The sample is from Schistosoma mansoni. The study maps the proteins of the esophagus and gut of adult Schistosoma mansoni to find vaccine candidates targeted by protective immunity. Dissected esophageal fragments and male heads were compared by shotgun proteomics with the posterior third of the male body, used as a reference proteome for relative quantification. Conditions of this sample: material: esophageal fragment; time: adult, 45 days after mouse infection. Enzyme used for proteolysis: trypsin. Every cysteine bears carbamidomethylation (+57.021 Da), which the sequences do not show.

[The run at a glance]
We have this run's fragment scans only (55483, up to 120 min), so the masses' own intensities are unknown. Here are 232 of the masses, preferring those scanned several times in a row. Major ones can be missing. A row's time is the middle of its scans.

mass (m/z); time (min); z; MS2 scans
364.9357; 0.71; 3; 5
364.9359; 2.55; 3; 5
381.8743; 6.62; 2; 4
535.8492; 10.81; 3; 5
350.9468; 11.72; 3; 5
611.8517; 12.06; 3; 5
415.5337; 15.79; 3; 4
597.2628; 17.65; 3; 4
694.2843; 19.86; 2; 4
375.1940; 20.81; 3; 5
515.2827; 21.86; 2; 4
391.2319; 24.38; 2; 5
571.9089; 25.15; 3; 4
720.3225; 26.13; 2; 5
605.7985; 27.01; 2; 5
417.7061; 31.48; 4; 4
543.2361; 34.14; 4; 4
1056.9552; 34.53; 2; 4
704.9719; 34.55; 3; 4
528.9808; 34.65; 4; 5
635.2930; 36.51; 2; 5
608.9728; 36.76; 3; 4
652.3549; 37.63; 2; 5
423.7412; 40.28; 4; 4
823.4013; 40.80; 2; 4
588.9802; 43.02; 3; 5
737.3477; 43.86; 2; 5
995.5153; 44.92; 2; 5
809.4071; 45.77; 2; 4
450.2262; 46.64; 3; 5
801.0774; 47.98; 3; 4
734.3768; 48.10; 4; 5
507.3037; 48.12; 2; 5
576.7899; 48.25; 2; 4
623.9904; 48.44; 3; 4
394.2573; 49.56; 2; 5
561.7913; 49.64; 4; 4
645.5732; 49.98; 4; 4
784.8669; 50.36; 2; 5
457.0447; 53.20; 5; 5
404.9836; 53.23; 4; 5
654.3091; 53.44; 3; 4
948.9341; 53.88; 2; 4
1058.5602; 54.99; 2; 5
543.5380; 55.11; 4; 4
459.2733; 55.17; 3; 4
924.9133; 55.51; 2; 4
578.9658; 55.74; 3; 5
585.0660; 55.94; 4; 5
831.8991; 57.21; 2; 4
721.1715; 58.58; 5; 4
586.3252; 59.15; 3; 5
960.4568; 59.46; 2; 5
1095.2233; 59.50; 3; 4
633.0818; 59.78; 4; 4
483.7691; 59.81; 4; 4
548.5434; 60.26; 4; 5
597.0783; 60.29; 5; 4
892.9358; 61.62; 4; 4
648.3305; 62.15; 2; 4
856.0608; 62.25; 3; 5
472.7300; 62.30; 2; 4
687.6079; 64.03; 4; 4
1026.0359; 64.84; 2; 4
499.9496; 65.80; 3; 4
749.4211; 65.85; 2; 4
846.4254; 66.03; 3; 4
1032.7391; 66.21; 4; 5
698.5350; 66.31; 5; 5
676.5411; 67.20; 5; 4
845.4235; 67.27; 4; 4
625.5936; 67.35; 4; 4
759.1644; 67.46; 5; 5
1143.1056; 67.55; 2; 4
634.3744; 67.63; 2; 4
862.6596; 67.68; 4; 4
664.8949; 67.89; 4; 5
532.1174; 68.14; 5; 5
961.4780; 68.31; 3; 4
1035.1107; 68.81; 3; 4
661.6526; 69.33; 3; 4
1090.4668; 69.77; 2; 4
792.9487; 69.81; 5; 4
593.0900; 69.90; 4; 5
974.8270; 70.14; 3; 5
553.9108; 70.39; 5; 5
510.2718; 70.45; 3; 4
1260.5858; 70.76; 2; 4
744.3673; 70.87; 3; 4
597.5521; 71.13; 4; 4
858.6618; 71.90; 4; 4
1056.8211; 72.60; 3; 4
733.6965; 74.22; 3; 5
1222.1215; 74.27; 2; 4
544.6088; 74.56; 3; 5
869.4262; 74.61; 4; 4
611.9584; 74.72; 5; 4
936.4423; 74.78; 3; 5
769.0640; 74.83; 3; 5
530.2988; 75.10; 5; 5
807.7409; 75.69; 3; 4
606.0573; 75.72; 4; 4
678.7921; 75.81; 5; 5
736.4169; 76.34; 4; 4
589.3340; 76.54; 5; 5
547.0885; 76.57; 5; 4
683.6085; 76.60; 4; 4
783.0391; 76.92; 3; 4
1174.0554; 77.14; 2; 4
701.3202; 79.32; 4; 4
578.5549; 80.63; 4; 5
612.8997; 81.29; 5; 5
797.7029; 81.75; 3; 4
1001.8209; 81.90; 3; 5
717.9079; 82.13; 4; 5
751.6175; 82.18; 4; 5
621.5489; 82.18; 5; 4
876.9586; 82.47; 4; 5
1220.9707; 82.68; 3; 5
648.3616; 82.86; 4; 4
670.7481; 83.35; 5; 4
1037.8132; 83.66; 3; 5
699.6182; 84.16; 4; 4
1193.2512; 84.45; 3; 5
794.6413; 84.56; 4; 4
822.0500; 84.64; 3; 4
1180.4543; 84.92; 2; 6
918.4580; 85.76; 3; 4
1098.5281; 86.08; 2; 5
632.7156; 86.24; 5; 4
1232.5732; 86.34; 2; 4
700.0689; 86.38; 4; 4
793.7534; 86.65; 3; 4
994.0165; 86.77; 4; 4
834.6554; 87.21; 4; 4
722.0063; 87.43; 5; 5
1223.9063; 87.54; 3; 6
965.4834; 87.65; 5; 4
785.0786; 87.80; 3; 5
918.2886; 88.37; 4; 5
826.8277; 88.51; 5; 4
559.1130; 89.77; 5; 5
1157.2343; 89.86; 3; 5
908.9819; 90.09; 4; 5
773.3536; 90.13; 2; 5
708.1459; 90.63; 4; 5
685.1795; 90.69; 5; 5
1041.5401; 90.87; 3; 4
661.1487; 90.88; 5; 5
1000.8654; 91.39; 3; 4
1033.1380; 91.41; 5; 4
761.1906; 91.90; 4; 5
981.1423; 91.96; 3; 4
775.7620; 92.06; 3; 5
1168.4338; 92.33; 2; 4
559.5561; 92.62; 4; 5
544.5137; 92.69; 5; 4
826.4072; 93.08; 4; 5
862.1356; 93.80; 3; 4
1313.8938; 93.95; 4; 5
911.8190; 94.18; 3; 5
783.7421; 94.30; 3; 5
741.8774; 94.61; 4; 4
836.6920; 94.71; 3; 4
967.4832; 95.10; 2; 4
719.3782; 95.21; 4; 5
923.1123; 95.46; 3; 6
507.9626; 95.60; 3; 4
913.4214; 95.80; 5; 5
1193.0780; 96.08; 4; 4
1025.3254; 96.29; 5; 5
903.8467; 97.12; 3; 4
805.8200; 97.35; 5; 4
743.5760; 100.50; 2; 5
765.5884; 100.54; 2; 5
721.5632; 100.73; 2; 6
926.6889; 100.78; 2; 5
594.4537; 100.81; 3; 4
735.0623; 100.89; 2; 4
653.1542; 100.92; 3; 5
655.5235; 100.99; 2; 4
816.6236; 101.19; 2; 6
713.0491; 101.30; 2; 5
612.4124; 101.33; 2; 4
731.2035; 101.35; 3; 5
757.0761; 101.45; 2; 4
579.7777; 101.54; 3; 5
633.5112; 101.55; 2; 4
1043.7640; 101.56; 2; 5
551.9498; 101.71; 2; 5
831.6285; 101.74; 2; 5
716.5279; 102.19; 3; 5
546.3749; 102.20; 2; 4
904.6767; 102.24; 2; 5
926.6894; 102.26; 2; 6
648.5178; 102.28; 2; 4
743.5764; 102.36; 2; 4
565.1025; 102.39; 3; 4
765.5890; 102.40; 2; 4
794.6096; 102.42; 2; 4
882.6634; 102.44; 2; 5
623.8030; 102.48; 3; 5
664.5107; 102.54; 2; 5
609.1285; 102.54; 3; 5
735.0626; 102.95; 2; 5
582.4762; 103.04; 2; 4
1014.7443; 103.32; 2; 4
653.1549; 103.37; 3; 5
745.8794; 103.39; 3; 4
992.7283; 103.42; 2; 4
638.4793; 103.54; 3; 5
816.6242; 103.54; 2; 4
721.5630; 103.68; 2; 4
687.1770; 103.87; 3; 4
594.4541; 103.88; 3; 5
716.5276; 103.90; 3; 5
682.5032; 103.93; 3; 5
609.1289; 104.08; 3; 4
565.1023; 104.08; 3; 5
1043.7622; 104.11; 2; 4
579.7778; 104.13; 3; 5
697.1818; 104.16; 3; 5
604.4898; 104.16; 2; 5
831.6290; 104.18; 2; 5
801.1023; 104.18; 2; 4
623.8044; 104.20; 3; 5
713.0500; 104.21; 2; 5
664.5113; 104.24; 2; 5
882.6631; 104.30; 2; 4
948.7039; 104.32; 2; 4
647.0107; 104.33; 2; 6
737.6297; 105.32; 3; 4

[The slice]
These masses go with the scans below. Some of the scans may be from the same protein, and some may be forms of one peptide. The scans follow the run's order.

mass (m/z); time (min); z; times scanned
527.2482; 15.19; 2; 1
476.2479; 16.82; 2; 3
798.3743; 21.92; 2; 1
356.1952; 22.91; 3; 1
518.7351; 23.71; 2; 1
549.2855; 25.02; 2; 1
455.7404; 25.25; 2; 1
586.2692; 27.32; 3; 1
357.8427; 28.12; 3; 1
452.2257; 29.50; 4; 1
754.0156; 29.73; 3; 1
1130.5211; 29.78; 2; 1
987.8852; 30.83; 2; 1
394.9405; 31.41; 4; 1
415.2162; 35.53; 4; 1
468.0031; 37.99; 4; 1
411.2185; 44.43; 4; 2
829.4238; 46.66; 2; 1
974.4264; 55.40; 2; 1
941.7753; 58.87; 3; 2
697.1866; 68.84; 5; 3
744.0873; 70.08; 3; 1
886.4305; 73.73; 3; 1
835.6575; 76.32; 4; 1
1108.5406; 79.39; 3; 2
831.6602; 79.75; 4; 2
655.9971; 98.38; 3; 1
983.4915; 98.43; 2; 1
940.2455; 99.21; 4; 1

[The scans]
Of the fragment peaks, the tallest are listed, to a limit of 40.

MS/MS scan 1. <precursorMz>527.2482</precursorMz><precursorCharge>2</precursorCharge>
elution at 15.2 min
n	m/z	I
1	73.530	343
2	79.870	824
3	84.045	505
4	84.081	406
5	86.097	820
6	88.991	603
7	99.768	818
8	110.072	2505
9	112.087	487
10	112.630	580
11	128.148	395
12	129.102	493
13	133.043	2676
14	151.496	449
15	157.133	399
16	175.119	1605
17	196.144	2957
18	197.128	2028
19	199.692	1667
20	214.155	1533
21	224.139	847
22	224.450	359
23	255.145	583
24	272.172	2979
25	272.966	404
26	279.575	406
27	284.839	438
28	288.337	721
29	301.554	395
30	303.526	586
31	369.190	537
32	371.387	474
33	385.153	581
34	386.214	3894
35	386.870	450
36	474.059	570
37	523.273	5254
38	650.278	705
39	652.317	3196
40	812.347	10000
Putative peptide: QLCEHNPR
Estimated confidence: near certain
Source protein: T-complex protein 1 subunit epsilon (G4VF75)
Interpreted peaks: 812.347 is y6, 523.273 is y4, 386.214 is y3, 652.317 is y5, 272.172 is y2, 133.043 is C(cam) immonium, 110.072 is H immonium, 175.119 is y1, 214.155 is a2, 224.139 is b2-18, 86.097 is L/I immonium, 650.278 is b5-18, 255.145 is y2-17, 385.153 is b3-17, 369.190 is y3-17, 84.045 is E-18 immonium, 112.087 is R-17 immonium

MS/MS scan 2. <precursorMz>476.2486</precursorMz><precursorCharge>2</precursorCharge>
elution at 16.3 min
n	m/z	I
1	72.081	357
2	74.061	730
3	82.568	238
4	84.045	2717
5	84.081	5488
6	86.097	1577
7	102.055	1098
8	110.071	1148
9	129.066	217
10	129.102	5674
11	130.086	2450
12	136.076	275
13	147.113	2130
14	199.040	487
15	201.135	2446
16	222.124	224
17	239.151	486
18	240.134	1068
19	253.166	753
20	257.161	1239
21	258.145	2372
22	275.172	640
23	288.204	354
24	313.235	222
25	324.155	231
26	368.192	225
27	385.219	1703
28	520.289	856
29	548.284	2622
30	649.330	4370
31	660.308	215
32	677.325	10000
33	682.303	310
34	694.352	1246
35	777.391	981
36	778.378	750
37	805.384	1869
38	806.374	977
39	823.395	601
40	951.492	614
Putative peptide: LRDYEQK
Estimated confidence: near certain
Source protein: T-complex protein 1 subunit epsilon (G4VF75)
Interpreted peaks: 677.325 is b5, 129.102 is y1-18, 84.081 is K-17 immonium, 649.330 is a5, 84.045 is E-18 immonium, 548.284 is b4, 130.086 is y1-17, 258.145 is y2-17, 147.113 is y1, 805.384 is b6, 385.219 is b3, 86.097 is L/I immonium, 257.161 is y2-18, 102.055 is E immonium, 777.391 is a6, 520.289 is a4, 253.166 is b2-17, 275.172 is y2, 951.492 is p, 682.303 is y5, 136.076 is Y immonium, 368.192 is b3-17

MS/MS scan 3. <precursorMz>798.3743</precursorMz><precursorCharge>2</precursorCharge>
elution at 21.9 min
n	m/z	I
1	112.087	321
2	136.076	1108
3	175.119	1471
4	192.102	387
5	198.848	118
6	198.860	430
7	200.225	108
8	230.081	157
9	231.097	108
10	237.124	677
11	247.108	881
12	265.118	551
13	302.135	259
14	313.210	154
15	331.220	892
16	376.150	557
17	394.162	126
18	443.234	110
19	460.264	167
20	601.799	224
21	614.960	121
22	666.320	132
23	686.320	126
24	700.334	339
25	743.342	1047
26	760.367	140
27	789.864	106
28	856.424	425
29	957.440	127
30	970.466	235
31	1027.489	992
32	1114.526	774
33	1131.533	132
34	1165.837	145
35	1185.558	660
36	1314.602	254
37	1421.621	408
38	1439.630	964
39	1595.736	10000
Putative peptide: not identified

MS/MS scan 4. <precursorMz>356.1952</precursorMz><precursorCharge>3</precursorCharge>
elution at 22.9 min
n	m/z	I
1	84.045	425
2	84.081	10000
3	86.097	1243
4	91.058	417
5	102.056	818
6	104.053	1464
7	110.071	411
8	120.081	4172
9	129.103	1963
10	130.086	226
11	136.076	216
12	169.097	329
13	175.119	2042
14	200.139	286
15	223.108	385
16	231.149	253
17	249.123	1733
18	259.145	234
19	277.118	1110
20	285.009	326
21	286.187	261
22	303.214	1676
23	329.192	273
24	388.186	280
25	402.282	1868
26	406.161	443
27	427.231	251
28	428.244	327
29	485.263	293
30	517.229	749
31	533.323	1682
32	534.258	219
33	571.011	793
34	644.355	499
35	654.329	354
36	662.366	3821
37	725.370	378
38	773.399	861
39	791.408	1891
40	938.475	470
Putative peptide: KFEEMVKR
Estimated confidence: near certain
Source protein: T-complex protein 1 subunit epsilon (G4VF75)
Interpreted peaks: 84.081 is K-17 immonium, 120.081 is F immonium, 662.366 is y5, 175.119 is y1, 791.408 is y6, 402.282 is y3, 249.123 is int FE-28, 533.323 is y4, 303.214 is y2, 104.053 is M immonium, 277.118 is int FE, 773.399 is y6-18, 102.056 is E immonium, 517.229 is b4-17, 644.355 is y5-18, 938.475 is y7, 406.161 is int FEE, 84.045 is E-18 immonium, 388.186 is b3-17, 286.187 is y2-17, 259.145 is b2-17, 534.258 is b4

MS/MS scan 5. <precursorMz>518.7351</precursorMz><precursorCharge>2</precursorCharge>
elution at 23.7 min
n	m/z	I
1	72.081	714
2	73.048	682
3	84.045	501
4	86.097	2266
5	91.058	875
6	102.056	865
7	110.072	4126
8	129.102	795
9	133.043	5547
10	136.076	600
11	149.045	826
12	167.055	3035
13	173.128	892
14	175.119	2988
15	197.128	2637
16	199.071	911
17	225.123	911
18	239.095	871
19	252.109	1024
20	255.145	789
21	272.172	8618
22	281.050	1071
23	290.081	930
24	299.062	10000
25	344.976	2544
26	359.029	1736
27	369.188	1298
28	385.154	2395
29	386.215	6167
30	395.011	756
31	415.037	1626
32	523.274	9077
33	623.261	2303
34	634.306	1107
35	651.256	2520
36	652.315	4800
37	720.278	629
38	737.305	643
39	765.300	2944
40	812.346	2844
Compared with scan 1, the neutral mass is about 17.03 Da lighter. Shared peaks include scan 1's y1, y2, y3, y4, y5 and y6.
Putative peptide: [Gln->pyro-Glu]-QLCEHNPR
Estimated confidence: near certain
Source protein: T-complex protein 1 subunit epsilon (G4VF75)
Interpreted peaks: 523.274 is y4, 272.172 is y2, 386.215 is y3, 133.043 is C(cam) immonium, 652.315 is y5, 110.072 is H immonium, 175.119 is y1, 765.300 is b6, 812.346 is y6, 197.128 is a2, 651.256 is b5, 385.154 is b3, 623.261 is a5, 86.097 is L/I immonium, 369.188 is y3-17, 634.306 is y5-18, 252.109 is int HN, 290.081 is int CE, 225.123 is b2, 102.056 is E immonium, 255.145 is y2-17, 737.305 is a6, 84.045 is a1

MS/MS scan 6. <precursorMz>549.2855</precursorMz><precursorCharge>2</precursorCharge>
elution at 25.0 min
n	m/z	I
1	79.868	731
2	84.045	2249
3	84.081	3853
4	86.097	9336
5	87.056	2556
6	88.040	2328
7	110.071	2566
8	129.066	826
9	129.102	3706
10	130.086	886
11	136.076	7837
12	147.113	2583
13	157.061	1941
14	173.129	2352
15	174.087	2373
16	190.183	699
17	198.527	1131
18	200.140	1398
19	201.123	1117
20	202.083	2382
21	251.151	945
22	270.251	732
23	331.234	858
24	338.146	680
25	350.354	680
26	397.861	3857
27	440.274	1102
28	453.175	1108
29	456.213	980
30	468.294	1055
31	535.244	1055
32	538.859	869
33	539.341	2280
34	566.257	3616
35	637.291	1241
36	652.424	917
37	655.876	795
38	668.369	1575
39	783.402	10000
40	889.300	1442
Putative peptide: NSLDAEHLAK
Estimated confidence: very likely
Source protein: ADP-ribosylhydrolase ARH3 (G4VBG8)
Interpreted peaks: 783.402 is y7, 86.097 is L/I immonium, 84.081 is K-17 immonium, 129.102 is y1-18, 147.113 is y1, 110.071 is H immonium, 87.056 is a1, 202.083 is b2, 174.087 is a2, 88.040 is D immonium, 84.045 is E-18 immonium, 668.369 is y6, 200.140 is y2-18, 201.123 is y2-17, 453.175 is int DAEH, 468.294 is y4, 251.151 is int HL, 130.086 is y1-17, 331.234 is y3, 338.146 is int AEH

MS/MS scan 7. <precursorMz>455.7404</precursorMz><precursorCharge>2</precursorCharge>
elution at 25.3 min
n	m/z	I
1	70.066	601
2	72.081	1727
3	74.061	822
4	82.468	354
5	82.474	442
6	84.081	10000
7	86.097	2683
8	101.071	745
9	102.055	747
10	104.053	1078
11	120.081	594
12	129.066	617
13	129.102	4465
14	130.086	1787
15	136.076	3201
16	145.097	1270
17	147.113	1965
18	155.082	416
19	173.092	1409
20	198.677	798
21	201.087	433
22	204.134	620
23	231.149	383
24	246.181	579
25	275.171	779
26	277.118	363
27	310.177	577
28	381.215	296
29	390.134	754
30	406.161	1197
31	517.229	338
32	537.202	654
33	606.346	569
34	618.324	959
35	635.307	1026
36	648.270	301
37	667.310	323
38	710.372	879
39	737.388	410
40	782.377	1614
Against scan 4, this peptide measures about 156.10 Da lighter. Moved by the same mass: scan 4's y2 to 147.113 (y1 here), y3 to 246.181 (y2 here), y6 to 635.307 (y5 here), y7 to 782.377 (y6 here).
Putative peptide: KFEEMVK
Estimated confidence: near certain
Source protein: T-complex protein 1 subunit epsilon (G4VF75)
Interpreted peaks: 84.081 is K-17 immonium, 129.102 is y1-18, 147.113 is y1, 130.086 is y1-17, 72.081 is V immonium, 782.377 is y6, 406.161 is int FEE, 104.053 is M immonium, 635.307 is y5, 390.134 is int EEM, 102.055 is E immonium, 537.202 is int FEEM, 120.081 is F immonium, 246.181 is y2, 517.229 is b4-17, 648.270 is b5-17

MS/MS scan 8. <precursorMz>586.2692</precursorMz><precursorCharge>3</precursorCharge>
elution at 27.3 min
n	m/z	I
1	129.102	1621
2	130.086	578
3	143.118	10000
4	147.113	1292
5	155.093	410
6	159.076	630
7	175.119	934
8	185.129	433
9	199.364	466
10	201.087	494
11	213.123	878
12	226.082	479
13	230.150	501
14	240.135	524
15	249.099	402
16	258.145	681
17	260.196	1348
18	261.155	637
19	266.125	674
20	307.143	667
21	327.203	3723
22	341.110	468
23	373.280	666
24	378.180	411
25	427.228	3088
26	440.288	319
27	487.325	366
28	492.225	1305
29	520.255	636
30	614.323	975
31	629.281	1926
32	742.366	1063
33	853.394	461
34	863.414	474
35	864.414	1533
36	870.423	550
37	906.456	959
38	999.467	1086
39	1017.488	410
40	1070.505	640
Putative peptide: QTSEEEDSLAMEFLK
Estimated confidence: toss-up
Source protein: Cir_N domain-containing protein (G4V992), if the peptide is right
Interpreted peaks: 129.102 is y1-18, 260.196 is y2, 147.113 is y1, 130.086 is y1-17

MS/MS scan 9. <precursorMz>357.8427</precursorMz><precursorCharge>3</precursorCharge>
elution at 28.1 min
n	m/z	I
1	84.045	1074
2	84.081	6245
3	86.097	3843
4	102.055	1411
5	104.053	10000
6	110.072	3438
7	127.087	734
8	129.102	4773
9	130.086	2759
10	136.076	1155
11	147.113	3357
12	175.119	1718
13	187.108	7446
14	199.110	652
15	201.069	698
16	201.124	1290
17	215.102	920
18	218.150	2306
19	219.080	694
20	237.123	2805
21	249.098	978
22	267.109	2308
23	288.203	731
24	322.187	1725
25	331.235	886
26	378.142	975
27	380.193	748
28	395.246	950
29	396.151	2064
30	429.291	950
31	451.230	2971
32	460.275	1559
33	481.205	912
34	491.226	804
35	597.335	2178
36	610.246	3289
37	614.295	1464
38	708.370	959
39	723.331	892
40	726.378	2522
Putative peptide: MDVEHEIAK
Estimated confidence: near certain
Source protein: T-complex protein 1 subunit epsilon (G4VF75)
Interpreted peaks: 104.053 is M immonium, 187.108 is int DV-28, 84.081 is K-17 immonium, 129.102 is y1-18, 86.097 is L/I immonium, 110.072 is H immonium, 147.113 is y1, 451.230 is int HEIA, 130.086 is y1-17, 726.378 is y6, 267.109 is int EH, 218.150 is y2, 597.335 is y5, 396.151 is int EHE, 460.275 is y4, 102.055 is E immonium, 201.124 is y2-17, 84.045 is E-18 immonium, 249.098 is int EH-18, 378.142 is int EHE-18, 708.370 is y6-18, 215.102 is int DV, 481.205 is int DVEH, 331.235 is y3, 380.193 is int HEI, 219.080 is a2

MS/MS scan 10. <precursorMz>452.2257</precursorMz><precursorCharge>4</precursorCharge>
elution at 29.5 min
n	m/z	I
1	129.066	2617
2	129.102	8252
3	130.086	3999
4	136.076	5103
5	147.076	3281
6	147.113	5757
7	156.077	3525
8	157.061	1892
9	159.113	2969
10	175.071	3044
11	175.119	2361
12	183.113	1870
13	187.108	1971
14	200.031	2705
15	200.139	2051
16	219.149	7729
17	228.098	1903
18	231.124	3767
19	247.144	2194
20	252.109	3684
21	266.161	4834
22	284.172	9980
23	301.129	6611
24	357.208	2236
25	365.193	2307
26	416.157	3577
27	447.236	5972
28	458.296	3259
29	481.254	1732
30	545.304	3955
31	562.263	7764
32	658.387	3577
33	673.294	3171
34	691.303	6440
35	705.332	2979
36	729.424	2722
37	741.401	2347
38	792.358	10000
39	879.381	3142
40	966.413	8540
Putative peptide: TKHNLFVSSTEDYHK
Estimated confidence: near certain
Source protein: T-complex protein 1 subunit epsilon (G4VF75)
Interpreted peaks: 792.358 is y6, 284.172 is y2, 966.413 is y8, 129.102 is y1-18, 562.263 is y4, 219.149 is int FV-28, 301.129 is int YH, 691.303 is y5, 447.236 is y3, 147.113 is y1, 136.076 is Y immonium, 266.161 is y2-18, 130.086 is y1-17, 252.109 is int HN, 416.157 is int DYH, 147.076 is int SS-28, 673.294 is y5-18, 879.381 is y7, 175.071 is int SS, 159.113 is int VS-28, 741.401 is b6, 365.193 is int HNL, 247.144 is int FV, 187.108 is int VS, 157.061 is int SS-18, 481.254 is b4

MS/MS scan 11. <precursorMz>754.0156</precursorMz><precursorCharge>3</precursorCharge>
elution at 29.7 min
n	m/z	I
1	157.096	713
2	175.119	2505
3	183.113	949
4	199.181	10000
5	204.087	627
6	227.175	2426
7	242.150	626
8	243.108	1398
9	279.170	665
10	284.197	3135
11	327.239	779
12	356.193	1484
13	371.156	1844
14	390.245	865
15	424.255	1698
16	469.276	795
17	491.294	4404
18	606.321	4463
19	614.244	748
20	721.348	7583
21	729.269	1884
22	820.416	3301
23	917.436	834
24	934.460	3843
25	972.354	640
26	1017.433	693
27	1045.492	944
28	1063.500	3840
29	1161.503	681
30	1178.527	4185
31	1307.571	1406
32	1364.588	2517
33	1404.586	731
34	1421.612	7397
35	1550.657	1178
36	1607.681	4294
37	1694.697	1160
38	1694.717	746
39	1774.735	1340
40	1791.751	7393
Putative peptide: LIGANPSGEGGEDENVDDTSKR
Estimated confidence: near certain
Source protein: Translationally-controlled tumor protein homolog (TCTP, Q95WA2)
Interpreted peaks: 199.181 is a2, 721.348 is y6, 1421.612 is y13, 1791.751 is y17, 606.321 is y5, 491.294 is y4, 1607.681 is y15, 1178.527 is y10, 934.460 is y8, 1063.500 is y9, 820.416 is y7, 284.197 is b3, 1364.588 is y12, 175.119 is y1, 227.175 is b2, 371.156 is int PSGE, 356.193 is int IGAN, 1307.571 is y11, 243.108 is int GAN, 1774.735 is y17-17, 1550.657 is y14, 1045.492 is y9-18, 390.245 is y3, 917.436 is y8-17, 469.276 is b5, 1694.717 is y16, 1404.586 is y13-17, 1017.433 is y20^2+, 1161.503 is y10-17, 242.150 is int IGA

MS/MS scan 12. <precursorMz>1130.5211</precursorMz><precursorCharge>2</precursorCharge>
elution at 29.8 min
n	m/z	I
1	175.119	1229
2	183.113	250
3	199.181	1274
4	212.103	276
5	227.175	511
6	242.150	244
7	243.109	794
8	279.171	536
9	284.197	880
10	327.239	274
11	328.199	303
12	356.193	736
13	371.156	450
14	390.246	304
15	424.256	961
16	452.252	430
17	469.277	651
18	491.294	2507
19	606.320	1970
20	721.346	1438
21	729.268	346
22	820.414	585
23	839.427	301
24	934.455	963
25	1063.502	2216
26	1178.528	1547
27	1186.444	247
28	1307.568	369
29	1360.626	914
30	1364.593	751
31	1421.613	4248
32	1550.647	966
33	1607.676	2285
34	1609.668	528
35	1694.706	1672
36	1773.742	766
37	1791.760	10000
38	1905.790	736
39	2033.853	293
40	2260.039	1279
Same neutral mass as scan 11, in a different charge state and at about the same time. Recurring here: that scan's y10, y11, y12, y13, y14, y15, y16 and y17.
Putative peptide: LIGANPSGEGGEDENVDDTSKR
Estimated confidence: near certain
Source protein: Translationally-controlled tumor protein homolog (TCTP, Q95WA2)
Interpreted peaks: 1791.760 is y17, 1421.613 is y13, 491.294 is y4, 1607.676 is y15, 1063.502 is y9, 606.320 is y5, 1694.706 is y16, 1178.528 is y10, 721.346 is y6, 2260.039 is p, 199.181 is a2, 175.119 is y1, 1550.647 is y14, 934.455 is y8, 284.197 is b3, 243.109 is int GAN, 1773.742 is y17-18, 1364.593 is y12, 356.193 is int IGAN, 1905.790 is y18, 469.277 is b5, 820.414 is y7, 227.175 is b2, 371.156 is int PSGE, 452.252 is b5-17, 1307.568 is y11, 390.246 is y3, 839.427 is b9, 2033.853 is y20, 212.103 is int NP, 242.150 is int IGA

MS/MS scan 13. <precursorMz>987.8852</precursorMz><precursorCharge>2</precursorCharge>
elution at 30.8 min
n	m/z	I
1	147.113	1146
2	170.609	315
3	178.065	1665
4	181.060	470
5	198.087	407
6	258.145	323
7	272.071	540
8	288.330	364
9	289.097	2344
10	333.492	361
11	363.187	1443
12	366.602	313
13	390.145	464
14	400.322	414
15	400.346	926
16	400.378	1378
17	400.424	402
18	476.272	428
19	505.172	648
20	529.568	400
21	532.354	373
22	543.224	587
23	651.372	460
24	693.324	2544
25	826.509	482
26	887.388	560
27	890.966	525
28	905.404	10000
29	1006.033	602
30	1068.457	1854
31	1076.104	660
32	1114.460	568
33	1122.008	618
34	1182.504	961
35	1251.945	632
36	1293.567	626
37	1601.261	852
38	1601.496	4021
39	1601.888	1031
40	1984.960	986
Putative peptide: CQTDCQNYPDGCISEK
Estimated confidence: near certain
Source protein: Alpha-galactosidase (NAGAL, G4VLE3)
Interpreted peaks: 905.404 is y8, 693.324 is y6, 289.097 is b2, 363.187 is y3, 147.113 is y1, 1182.504 is y10, 505.172 is b4, 543.224 is int PDGCI, 887.388 is y8-18, 272.071 is b2-17, 390.145 is b3, 476.272 is y4, 258.145 is y2-18

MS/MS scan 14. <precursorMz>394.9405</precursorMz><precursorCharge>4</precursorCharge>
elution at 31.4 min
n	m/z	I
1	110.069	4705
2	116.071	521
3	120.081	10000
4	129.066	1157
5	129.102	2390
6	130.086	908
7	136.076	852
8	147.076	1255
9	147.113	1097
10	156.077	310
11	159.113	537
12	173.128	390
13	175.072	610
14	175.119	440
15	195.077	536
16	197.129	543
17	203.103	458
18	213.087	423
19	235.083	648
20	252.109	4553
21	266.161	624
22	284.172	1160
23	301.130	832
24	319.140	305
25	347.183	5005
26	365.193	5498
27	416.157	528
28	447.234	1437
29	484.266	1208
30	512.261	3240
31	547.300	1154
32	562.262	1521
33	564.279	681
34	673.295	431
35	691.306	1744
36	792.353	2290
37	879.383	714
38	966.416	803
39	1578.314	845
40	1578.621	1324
Relative to scan 10, the neutral mass is about 229.14 Da lighter. Shared peaks include that scan's y1, y2, y3, y4, y5, y6, y7 and y8. Shifted by that mass: that scan's b4 to 252.109 (b2 here), b6 to 512.261 (b4 here).
Putative peptide: HNLFVSSTEDYHK
Estimated confidence: near certain
Source protein: T-complex protein 1 subunit epsilon (G4VF75)
Interpreted peaks: 120.081 is F immonium, 365.193 is b3, 347.183 is b3-18, 110.069 is H immonium, 252.109 is b2, 512.261 is b4, 129.102 is y1-18, 792.353 is y6, 691.306 is y5, 562.262 is y4, 447.234 is y3, 147.076 is int SS-28, 484.266 is a4, 284.172 is y2, 147.113 is y1, 130.086 is y1-17, 136.076 is Y immonium, 301.130 is int YH, 966.416 is y8, 879.383 is y7, 235.083 is b2-17, 266.161 is y2-18, 175.072 is int SS, 416.157 is int DYH, 673.295 is y5-18

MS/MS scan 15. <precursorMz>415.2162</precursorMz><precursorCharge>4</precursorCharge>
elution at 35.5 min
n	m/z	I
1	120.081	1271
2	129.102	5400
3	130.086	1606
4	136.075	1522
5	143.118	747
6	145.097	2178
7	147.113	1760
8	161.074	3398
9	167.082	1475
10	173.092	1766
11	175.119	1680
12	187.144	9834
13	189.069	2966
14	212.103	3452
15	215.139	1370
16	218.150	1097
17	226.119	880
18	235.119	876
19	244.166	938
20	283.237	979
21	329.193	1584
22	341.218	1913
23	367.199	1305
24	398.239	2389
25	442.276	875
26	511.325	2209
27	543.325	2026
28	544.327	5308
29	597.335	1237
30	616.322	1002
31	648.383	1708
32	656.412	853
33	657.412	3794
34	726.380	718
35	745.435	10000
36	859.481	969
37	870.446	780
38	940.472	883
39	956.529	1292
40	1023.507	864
Relative to scan 9, the neutral mass is about 586.33 Da heavier. Recurring here: scan 9's y1, y2, y5 and y6.
Putative peptide: TILDKM[Oxidation]DVEHEIAK
Estimated confidence: very likely
Source protein: T-complex protein 1 subunit epsilon (G4VF75)
Interpreted peaks: 187.144 is a2, 129.102 is y1-18, 147.113 is y1, 130.086 is y1-17, 215.139 is b2, 597.335 is y5, 218.150 is y2, 940.472 is y8, 1023.507 is y9-64, 726.380 is y6
Likely co-fragmented peptide: GMVPNPHLGPPK, charge 3, m/z 415.23; its peaks: 189.069 is b2, 244.166 is y2, 341.218 is y3, 398.239 is y4, 511.325 is y5, 648.383 is y6, 745.435 is y7, 859.481 is y8, 956.529 is y9

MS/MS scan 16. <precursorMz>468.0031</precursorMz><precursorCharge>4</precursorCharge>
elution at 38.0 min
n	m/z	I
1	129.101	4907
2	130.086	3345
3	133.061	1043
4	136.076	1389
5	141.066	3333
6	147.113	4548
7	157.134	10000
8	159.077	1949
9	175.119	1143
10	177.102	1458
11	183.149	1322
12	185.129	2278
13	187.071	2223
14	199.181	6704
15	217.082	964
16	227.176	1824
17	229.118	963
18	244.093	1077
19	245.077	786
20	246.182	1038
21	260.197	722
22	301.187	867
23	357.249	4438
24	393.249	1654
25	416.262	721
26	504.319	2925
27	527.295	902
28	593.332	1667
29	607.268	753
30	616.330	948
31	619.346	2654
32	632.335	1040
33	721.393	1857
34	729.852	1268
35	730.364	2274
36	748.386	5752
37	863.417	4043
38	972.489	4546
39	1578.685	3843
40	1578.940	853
Putative peptide: LLAIDQDKGGHQAEFVK
Estimated confidence: near certain
Source protein: Alpha-galactosidase (NAGAL, G4VLE3)
Interpreted peaks: 199.181 is a2, 129.101 is y1-18, 147.113 is y1, 972.489 is y9, 130.086 is y1-17, 730.364 is b14-17^2+, 721.393 is y6, 227.176 is b2, 593.332 is y5, 393.249 is y3, 729.852 is y13^2+, 246.182 is y2
Likely co-fragmented peptide: ADEDFPIK, charge 2, m/z 467.73; its peaks: 187.071 is b2, 260.197 is y2, 357.249 is y3, 504.319 is y4, 619.346 is y5, 748.386 is y6, 863.417 is y7

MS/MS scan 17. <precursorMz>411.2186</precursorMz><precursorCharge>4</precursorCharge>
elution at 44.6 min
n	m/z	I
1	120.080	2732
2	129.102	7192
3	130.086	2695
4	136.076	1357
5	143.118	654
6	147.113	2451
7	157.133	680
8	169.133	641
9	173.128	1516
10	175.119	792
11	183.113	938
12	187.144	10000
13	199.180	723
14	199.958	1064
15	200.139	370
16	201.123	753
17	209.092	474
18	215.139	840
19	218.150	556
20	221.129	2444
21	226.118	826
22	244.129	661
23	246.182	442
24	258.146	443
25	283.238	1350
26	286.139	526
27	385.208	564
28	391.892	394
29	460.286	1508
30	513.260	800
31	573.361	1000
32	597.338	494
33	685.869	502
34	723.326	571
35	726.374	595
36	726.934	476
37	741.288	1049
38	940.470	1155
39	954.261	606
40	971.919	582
Compared with scan 15, this peptide measures about 15.99 Da lighter. Shared peaks include that scan's b2, y1, y2, y5, y6 and y8.
Putative peptide: TILDKMDVEHEIAK
Estimated confidence: near certain
Source protein: T-complex protein 1 subunit epsilon (G4VF75)
Interpreted peaks: 187.144 is a2, 129.102 is y1-18, 130.086 is y1-17, 147.113 is y1, 940.470 is y8, 215.139 is b2, 201.123 is y2-17, 726.374 is y6, 218.150 is y2, 597.338 is y5, 200.139 is y2-18

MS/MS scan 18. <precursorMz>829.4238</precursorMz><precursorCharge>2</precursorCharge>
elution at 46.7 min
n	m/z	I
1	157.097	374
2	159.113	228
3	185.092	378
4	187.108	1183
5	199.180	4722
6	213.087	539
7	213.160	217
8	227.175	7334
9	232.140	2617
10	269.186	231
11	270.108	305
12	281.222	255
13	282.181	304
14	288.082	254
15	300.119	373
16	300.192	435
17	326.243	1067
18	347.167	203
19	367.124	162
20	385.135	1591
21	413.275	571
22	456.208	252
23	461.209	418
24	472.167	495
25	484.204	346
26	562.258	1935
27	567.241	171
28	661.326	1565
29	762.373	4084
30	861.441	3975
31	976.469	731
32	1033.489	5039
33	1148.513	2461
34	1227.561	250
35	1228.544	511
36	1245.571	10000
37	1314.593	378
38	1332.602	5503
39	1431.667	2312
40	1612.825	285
Putative peptide: LLVSPDGDVTVTNDGR
Estimated confidence: near certain
Source protein: T-complex protein 1 subunit epsilon (G4VF75)
Interpreted peaks: 1245.571 is y12, 227.175 is b2, 1332.602 is y13, 1033.489 is y10, 199.180 is a2, 762.373 is y7, 861.441 is y8, 232.140 is y2, 1148.513 is y11, 1431.667 is y14, 562.258 is y5, 385.135 is int PDGD, 661.326 is y6, 187.108 is int VS, 326.243 is b3, 976.469 is y9, 413.275 is b4, 213.087 is int PD, 1228.544 is y12-17, 300.192 is int LVS, 461.209 is y4, 185.092 is int SP, 1314.593 is y13-18, 157.097 is int SP-28, 300.119 is int SPD, 484.204 is int PDGDV, 270.108 is int PDG, 282.181 is int LVS-18, 288.082 is int DGD, 1227.561 is y12-18, 159.113 is int VS-28, 213.160 is int LV, 347.167 is y3

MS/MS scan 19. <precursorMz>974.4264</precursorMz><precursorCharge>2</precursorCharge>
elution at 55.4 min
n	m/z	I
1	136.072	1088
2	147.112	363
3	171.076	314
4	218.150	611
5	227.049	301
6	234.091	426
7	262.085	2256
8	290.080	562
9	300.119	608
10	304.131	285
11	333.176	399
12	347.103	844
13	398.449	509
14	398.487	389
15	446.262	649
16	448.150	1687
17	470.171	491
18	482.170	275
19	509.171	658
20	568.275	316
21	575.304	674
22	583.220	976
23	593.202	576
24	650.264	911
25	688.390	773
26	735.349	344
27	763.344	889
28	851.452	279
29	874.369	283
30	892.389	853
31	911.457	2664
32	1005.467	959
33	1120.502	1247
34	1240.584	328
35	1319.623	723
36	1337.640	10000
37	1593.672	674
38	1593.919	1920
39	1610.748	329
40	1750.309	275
Putative peptide: TCEGYPGSMNYLELDAK
Estimated confidence: near certain
Source protein: Alpha-galactosidase (NAGAL, G4VLE3)
Interpreted peaks: 1337.640 is y12, 262.085 is b2, 448.150 is b4, 650.264 is int PGSMNY, 347.103 is int CEG, 688.390 is y6, 1319.623 is y12-18, 575.304 is y5, 446.262 is y4, 218.150 is y2, 593.202 is b5-18, 290.080 is int CE, 234.091 is a2, 333.176 is y3, 147.112 is y1, 1240.584 is y11, 851.452 is y7

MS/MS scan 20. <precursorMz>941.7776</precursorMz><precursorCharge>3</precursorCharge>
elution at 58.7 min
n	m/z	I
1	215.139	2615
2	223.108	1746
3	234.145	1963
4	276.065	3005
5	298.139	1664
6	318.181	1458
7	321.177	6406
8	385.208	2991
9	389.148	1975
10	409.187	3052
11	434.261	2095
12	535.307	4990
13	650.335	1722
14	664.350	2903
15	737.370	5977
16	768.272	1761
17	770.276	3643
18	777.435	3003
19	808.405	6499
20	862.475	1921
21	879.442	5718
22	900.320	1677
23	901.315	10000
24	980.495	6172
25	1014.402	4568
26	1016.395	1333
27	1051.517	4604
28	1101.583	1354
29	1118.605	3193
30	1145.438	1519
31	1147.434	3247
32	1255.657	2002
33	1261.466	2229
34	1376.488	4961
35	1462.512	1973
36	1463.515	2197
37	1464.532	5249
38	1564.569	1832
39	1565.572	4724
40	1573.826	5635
Putative peptide: LGVDCLNVGTNDM[Oxidation]YHQNVLETLSSK
Estimated confidence: very likely
Source protein: T-complex protein 1 subunit epsilon (G4VF75)
Interpreted peaks: 321.177 is y3, 535.307 is y5, 1118.605 is y10, 777.435 is y7, 385.208 is b4, 664.350 is y6, 434.261 is y4, 1255.657 is y11, 389.148 is int DCL, 234.145 is y2, 1101.583 is y10-17

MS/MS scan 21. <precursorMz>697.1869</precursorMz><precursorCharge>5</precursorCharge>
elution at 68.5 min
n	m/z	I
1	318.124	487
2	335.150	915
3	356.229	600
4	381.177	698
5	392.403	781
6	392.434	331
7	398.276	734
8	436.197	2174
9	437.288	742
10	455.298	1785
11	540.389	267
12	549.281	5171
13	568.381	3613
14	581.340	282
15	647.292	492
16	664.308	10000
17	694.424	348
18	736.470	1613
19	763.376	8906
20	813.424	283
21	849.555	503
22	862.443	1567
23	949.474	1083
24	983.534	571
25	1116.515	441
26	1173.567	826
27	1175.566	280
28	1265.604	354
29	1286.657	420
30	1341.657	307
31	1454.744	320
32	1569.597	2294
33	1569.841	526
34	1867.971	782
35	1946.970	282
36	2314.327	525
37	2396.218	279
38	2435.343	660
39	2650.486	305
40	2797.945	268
Putative peptide: no confident match

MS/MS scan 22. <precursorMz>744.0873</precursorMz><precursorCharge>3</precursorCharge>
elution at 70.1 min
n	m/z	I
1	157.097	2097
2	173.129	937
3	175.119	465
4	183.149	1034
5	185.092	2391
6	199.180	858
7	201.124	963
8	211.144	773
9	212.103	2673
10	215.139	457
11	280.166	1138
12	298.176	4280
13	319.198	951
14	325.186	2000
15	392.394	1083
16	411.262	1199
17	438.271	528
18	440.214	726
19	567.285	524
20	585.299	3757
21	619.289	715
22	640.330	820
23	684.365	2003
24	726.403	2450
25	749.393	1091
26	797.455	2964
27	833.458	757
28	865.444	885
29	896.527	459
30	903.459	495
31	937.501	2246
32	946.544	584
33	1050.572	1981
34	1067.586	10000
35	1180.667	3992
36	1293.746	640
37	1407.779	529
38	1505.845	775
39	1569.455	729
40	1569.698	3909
Putative peptide: SPLLTVDPNLIGNVLVHETAK
Estimated confidence: near certain
Source protein: mannose-1-phosphate guanylyltransferase (A0A3Q0KBC3)
Interpreted peaks: 1067.586 is y10, 298.176 is b3, 1180.667 is y11, 585.299 is y5, 797.455 is y7, 212.103 is int PN, 726.403 is b7, 185.092 is b2, 937.501 is b9, 157.097 is a2, 684.365 is y6, 325.186 is int PNL, 1050.572 is b10, 411.262 is b4, 280.166 is b3-18, 183.149 is int PL-28, 201.124 is y2-17, 319.198 is y3, 211.144 is int PL, 440.214 is int DPNL, 1293.746 is y12, 1407.779 is y13, 438.271 is int PNLI, 567.285 is y5-18, 896.527 is y8, 215.139 is int LT

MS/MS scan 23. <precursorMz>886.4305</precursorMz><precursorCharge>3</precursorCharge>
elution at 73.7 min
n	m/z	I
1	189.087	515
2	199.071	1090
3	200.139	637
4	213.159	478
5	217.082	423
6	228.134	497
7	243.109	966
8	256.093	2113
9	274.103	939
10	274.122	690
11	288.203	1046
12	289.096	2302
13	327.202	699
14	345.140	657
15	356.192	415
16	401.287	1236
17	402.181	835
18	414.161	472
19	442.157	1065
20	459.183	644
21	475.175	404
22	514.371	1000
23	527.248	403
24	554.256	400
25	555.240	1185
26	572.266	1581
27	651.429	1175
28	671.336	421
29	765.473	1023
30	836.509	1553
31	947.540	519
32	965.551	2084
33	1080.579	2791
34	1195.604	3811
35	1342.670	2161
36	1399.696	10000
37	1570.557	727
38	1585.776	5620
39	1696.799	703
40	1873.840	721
Putative peptide: DTGANLVICQWGFDDEANHLLLR
Estimated confidence: near certain
Source protein: T-complex protein 1 subunit epsilon (G4VF75)
Interpreted peaks: 1399.696 is y12, 1585.776 is y13, 1195.604 is y10, 1080.579 is y9, 289.096 is int CQ, 1342.670 is y11, 256.093 is b3-18, 965.551 is y8, 572.266 is b6, 836.509 is y7, 401.287 is y3, 555.240 is b6-17, 651.429 is y5, 199.071 is b2-18, 442.157 is b5-17, 288.203 is y2, 765.473 is y6, 514.371 is y4, 243.109 is int GAN, 274.103 is b3, 402.181 is int ICQ, 1696.799 is y14-17, 327.202 is int NLV, 274.122 is int IC, 345.140 is b4, 459.183 is b5, 200.139 is int NL-28, 947.540 is y8-18, 189.087 is a2, 228.134 is int NL, 213.159 is int LV, 217.082 is b2, 671.336 is b7, 356.192 is int GANL, 475.175 is int CQW, 554.256 is b6-18

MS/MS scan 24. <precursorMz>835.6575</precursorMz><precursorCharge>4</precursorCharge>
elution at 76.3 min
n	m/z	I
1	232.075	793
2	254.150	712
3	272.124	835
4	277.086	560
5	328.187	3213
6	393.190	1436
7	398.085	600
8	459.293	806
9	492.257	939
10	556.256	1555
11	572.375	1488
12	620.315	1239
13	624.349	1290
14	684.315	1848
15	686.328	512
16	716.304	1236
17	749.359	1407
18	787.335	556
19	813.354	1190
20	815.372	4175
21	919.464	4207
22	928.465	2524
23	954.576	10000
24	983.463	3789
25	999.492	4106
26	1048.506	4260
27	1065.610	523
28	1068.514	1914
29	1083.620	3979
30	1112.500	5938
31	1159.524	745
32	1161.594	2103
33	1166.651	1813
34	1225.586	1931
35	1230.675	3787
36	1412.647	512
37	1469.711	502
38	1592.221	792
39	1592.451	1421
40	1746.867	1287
Putative peptide: VIAGGGACEIACALSVAAEADKIEGLEQYAM[Oxidation]R
Estimated confidence: very likely
Source protein: T-complex protein 1 subunit epsilon (G4VF75)
Interpreted peaks: 1112.500 is y9, 1048.506 is y9-64, 919.464 is y8-64, 815.372 is b9, 999.492 is b11, 983.463 is y8, 1161.594 is y10-64, 1225.586 is y10, 684.315 is y5, 556.256 is y4, 393.190 is y3, 749.359 is y6-64, 1746.867 is y16-64, 620.315 is y5-64, 813.354 is y6, 492.257 is y4-64, 272.124 is int AAE, 1159.524 is b12, 686.328 is b8
Likely co-fragmented peptide: VDLLM[Oxidation]EPWVLQIAK, charge 2, m/z 835.96; its peaks: 328.187 is b3, 459.293 is y4, 572.375 is y5, 954.576 is y8, 1083.620 is y9

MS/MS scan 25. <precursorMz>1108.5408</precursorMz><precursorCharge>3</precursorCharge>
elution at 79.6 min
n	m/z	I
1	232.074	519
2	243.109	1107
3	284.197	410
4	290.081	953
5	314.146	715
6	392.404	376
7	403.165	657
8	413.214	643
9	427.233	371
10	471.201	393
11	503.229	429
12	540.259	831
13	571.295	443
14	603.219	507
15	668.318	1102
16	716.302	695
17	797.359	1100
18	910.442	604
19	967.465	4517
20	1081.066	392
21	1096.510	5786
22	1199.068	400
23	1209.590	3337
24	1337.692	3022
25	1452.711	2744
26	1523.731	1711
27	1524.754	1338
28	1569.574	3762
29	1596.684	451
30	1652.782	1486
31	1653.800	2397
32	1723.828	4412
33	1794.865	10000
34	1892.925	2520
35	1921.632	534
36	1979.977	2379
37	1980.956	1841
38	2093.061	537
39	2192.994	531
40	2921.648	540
Compared with scan 24, this peptide measures about 16.00 Da lighter. Moved by the same mass: that scan's y4 to 540.259, y5 to 668.318, y6 to 797.359, y8 to 967.465, y9 to 1096.510.
Putative peptide: VIAGGGACEIACALSVAAEADKIEGLEQYAMR
Estimated confidence: very likely
Source protein: T-complex protein 1 subunit epsilon (G4VF75)
Interpreted peaks: 1794.865 is y16, 1096.510 is y9, 967.465 is y8, 1723.828 is y15, 1209.590 is y10, 1337.692 is y11, 1452.711 is y12, 1653.800 is b18-18, 1980.956 is y18, 1652.782 is y14, 243.109 is int AGGG, 668.318 is y5, 797.359 is y6, 290.081 is int CE, 540.259 is y4, 403.165 is int CEI, 910.442 is y7, 232.074 is int AC, 284.197 is b3, 1199.068 is b25-17^2+

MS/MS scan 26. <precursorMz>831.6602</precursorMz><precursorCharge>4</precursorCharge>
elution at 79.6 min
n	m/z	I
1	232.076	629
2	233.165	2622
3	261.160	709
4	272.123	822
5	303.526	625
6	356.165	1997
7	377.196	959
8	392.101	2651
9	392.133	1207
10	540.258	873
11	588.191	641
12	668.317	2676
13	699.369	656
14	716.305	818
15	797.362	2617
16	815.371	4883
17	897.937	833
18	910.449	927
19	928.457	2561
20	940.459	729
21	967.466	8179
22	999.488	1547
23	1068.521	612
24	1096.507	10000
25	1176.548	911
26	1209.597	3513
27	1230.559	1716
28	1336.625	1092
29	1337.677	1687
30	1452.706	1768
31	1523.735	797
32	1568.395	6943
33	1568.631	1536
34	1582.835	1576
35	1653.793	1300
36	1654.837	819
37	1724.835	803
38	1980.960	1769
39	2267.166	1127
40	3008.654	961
The same neutral mass as scan 25, at another charge and at about the same time. The peaks in common include scan 25's y6, y7, y8, y9, y10, y11, y12 and y18.
Putative peptide: VIAGGGACEIACALSVAAEADKIEGLEQYAMR
Estimated confidence: near certain
Source protein: T-complex protein 1 subunit epsilon (G4VF75)
Interpreted peaks: 1096.507 is y9, 967.466 is y8, 815.371 is b9, 1209.597 is y10, 668.317 is y5, 797.362 is y6, 928.457 is b10, 1980.960 is y18, 1452.706 is y12, 1230.559 is b13, 1337.677 is y11, 999.488 is b11, 1653.793 is b18-18, 377.196 is y3, 910.449 is y7, 540.258 is y4, 897.937 is y16^2+, 272.123 is int AAE, 1523.735 is y13, 232.076 is int AC

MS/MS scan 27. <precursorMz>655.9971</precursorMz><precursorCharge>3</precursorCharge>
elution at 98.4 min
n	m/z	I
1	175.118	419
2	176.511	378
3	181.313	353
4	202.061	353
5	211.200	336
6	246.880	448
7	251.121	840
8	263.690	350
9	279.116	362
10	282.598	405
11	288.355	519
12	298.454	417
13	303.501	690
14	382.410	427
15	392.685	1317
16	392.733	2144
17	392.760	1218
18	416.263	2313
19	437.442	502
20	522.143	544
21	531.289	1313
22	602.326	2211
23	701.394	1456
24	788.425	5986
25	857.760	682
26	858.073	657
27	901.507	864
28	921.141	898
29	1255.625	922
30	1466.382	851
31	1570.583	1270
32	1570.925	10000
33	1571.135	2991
Putative peptide: MFAEMAVDAVLSVADLQR
Estimated confidence: very likely
Source protein: T-complex protein 1 subunit epsilon (G4VF75)
Interpreted peaks: 788.425 is y7, 416.263 is y3, 602.326 is y5, 701.394 is y6, 531.289 is y4, 901.507 is y8, 251.121 is a2, 175.118 is y1, 279.116 is b2

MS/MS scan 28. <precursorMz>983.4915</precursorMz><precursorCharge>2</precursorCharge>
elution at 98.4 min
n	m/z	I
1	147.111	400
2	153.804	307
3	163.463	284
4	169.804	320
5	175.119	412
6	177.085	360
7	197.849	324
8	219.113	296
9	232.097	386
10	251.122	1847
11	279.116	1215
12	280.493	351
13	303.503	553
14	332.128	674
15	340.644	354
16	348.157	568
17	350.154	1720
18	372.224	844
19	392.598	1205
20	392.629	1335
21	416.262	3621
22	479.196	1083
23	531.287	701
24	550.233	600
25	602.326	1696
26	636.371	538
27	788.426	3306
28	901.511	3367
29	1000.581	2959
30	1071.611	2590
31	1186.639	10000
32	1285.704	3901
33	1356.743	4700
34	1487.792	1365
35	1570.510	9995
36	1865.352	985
The same neutral mass as scan 27, at another charge and at about the same time. Shared peaks include that scan's b2, y1, y3, y4, y5, y7 and y8.
Putative peptide: MFAEMAVDAVLSVADLQR
Estimated confidence: near certain
Source protein: T-complex protein 1 subunit epsilon (G4VF75)
Interpreted peaks: 1186.639 is y11, 1356.743 is y13, 1285.704 is y12, 416.262 is y3, 901.511 is y8, 788.426 is y7, 1000.581 is y9, 1071.611 is y10, 251.122 is a2, 350.154 is b3, 602.326 is y5, 1487.792 is y14, 279.116 is b2, 479.196 is b4, 531.287 is y4, 332.128 is int AEM, 348.157 is int FAE, 175.119 is y1, 219.113 is int FA

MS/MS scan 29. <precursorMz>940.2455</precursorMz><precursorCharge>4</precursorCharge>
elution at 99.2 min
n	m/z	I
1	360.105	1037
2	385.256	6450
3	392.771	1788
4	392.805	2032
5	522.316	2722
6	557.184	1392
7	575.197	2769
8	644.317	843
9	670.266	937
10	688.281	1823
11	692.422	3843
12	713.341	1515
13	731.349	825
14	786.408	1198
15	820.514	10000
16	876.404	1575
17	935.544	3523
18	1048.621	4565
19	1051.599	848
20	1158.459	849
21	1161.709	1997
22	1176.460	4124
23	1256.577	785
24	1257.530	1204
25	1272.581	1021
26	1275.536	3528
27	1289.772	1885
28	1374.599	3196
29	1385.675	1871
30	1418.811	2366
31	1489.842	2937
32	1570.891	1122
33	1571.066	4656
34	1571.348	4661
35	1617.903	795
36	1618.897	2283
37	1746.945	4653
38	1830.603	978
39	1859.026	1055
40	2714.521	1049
Putative peptide: SQDDEIGDGTTGVVVLAGALLEQAEQLLDKGLHPIR
Estimated confidence: very likely
Source protein: T-complex protein 1 subunit epsilon (G4VF75)
Interpreted peaks: 820.514 is y7, 385.256 is y3, 1746.945 is y15, 1048.621 is y9, 1176.460 is b12, 692.422 is y6, 1275.536 is b13, 935.544 is y8, 1374.599 is b14, 1489.842 is y13, 575.197 is b5, 522.316 is y4, 1418.811 is y12, 1161.709 is y10, 1289.772 is y11, 688.281 is b6, 557.184 is b5-18, 1257.530 is b13-18, 360.105 is int DDE, 670.266 is b6-18, 1158.459 is b12-18, 1617.903 is y14

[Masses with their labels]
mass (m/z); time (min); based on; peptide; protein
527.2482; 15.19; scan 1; QLCEHNPR; T-complex protein 1 subunit epsilon (G4VF75)
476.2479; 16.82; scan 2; LRDYEQK; T-complex protein 1 subunit epsilon (G4VF75)
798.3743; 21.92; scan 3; unknown; -
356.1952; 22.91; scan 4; KFEEMVKR; T-complex protein 1 subunit epsilon (G4VF75)
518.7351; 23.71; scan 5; [Gln->pyro-Glu]-QLCEHNPR; T-complex protein 1 subunit epsilon (G4VF75)
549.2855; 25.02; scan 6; NSLDAEHLAK; ADP-ribosylhydrolase ARH3 (G4VBG8)
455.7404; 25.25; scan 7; KFEEMVK; T-complex protein 1 subunit epsilon (G4VF75)
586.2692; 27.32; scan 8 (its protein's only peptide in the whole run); QTSEEEDSLAMEFLK (uncertain); Cir_N domain-containing protein (G4V992), if the peptide is right (rests on one peptide)
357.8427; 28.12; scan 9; MDVEHEIAK; T-complex protein 1 subunit epsilon (G4VF75)
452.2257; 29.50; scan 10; TKHNLFVSSTEDYHK; T-complex protein 1 subunit epsilon (G4VF75)
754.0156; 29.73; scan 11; LIGANPSGEGGEDENVDDTSKR; TCTP
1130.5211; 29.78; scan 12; LIGANPSGEGGEDENVDDTSKR; TCTP
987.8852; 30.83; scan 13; CQTDCQNYPDGCISEK; NAGAL
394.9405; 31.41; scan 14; HNLFVSSTEDYHK; T-complex protein 1 subunit epsilon (G4VF75)
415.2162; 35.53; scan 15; TILDKM[Oxidation]DVEHEIAK; T-complex protein 1 subunit epsilon (G4VF75)
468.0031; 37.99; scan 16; LLAIDQDKGGHQAEFVK; NAGAL
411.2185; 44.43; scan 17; TILDKMDVEHEIAK; T-complex protein 1 subunit epsilon (G4VF75)
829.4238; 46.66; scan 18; LLVSPDGDVTVTNDGR; T-complex protein 1 subunit epsilon (G4VF75)
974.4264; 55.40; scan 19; TCEGYPGSMNYLELDAK; NAGAL
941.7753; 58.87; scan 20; LGVDCLNVGTNDM[Oxidation]YHQNVLETLSSK; T-complex protein 1 subunit epsilon (G4VF75)
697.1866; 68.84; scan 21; unknown; -
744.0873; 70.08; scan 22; SPLLTVDPNLIGNVLVHETAK; mannose-1-phosphate guanylyltransferase (A0A3Q0KBC3)
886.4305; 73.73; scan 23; DTGANLVICQWGFDDEANHLLLR; T-complex protein 1 subunit epsilon (G4VF75)
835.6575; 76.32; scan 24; VIAGGGACEIACALSVAAEADKIEGLEQYAM[Oxidation]R; T-complex protein 1 subunit epsilon (G4VF75)
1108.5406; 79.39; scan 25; VIAGGGACEIACALSVAAEADKIEGLEQYAMR; T-complex protein 1 subunit epsilon (G4VF75)
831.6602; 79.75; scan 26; VIAGGGACEIACALSVAAEADKIEGLEQYAMR; T-complex protein 1 subunit epsilon (G4VF75)
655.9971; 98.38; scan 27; MFAEMAVDAVLSVADLQR; T-complex protein 1 subunit epsilon (G4VF75)
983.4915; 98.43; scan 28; MFAEMAVDAVLSVADLQR; T-complex protein 1 subunit epsilon (G4VF75)
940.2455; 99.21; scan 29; SQDDEIGDGTTGVVVLAGALLEQAEQLLDKGLHPIR; T-complex protein 1 subunit epsilon (G4VF75)

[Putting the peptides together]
- Scans 1, 2, 4, 5, 7, 9, 10, 14, 15, 17, 18, 20, 23, 24, 25, 26, 27, 28 and 29: 14 peptides of T-complex protein 1 subunit epsilon (G4VF75). These scans cover residues 65-94, 102-137, 189-206, 267-296, 299-321, 423-454 and 486-518 of its 545 residues.
- Scans 13, 16 and 19: 3 peptides of Alpha-galactosidase (NAGAL, G4VLE3). These scans cover residues 17-32, 107-123 and 284-300 of its 408 residues.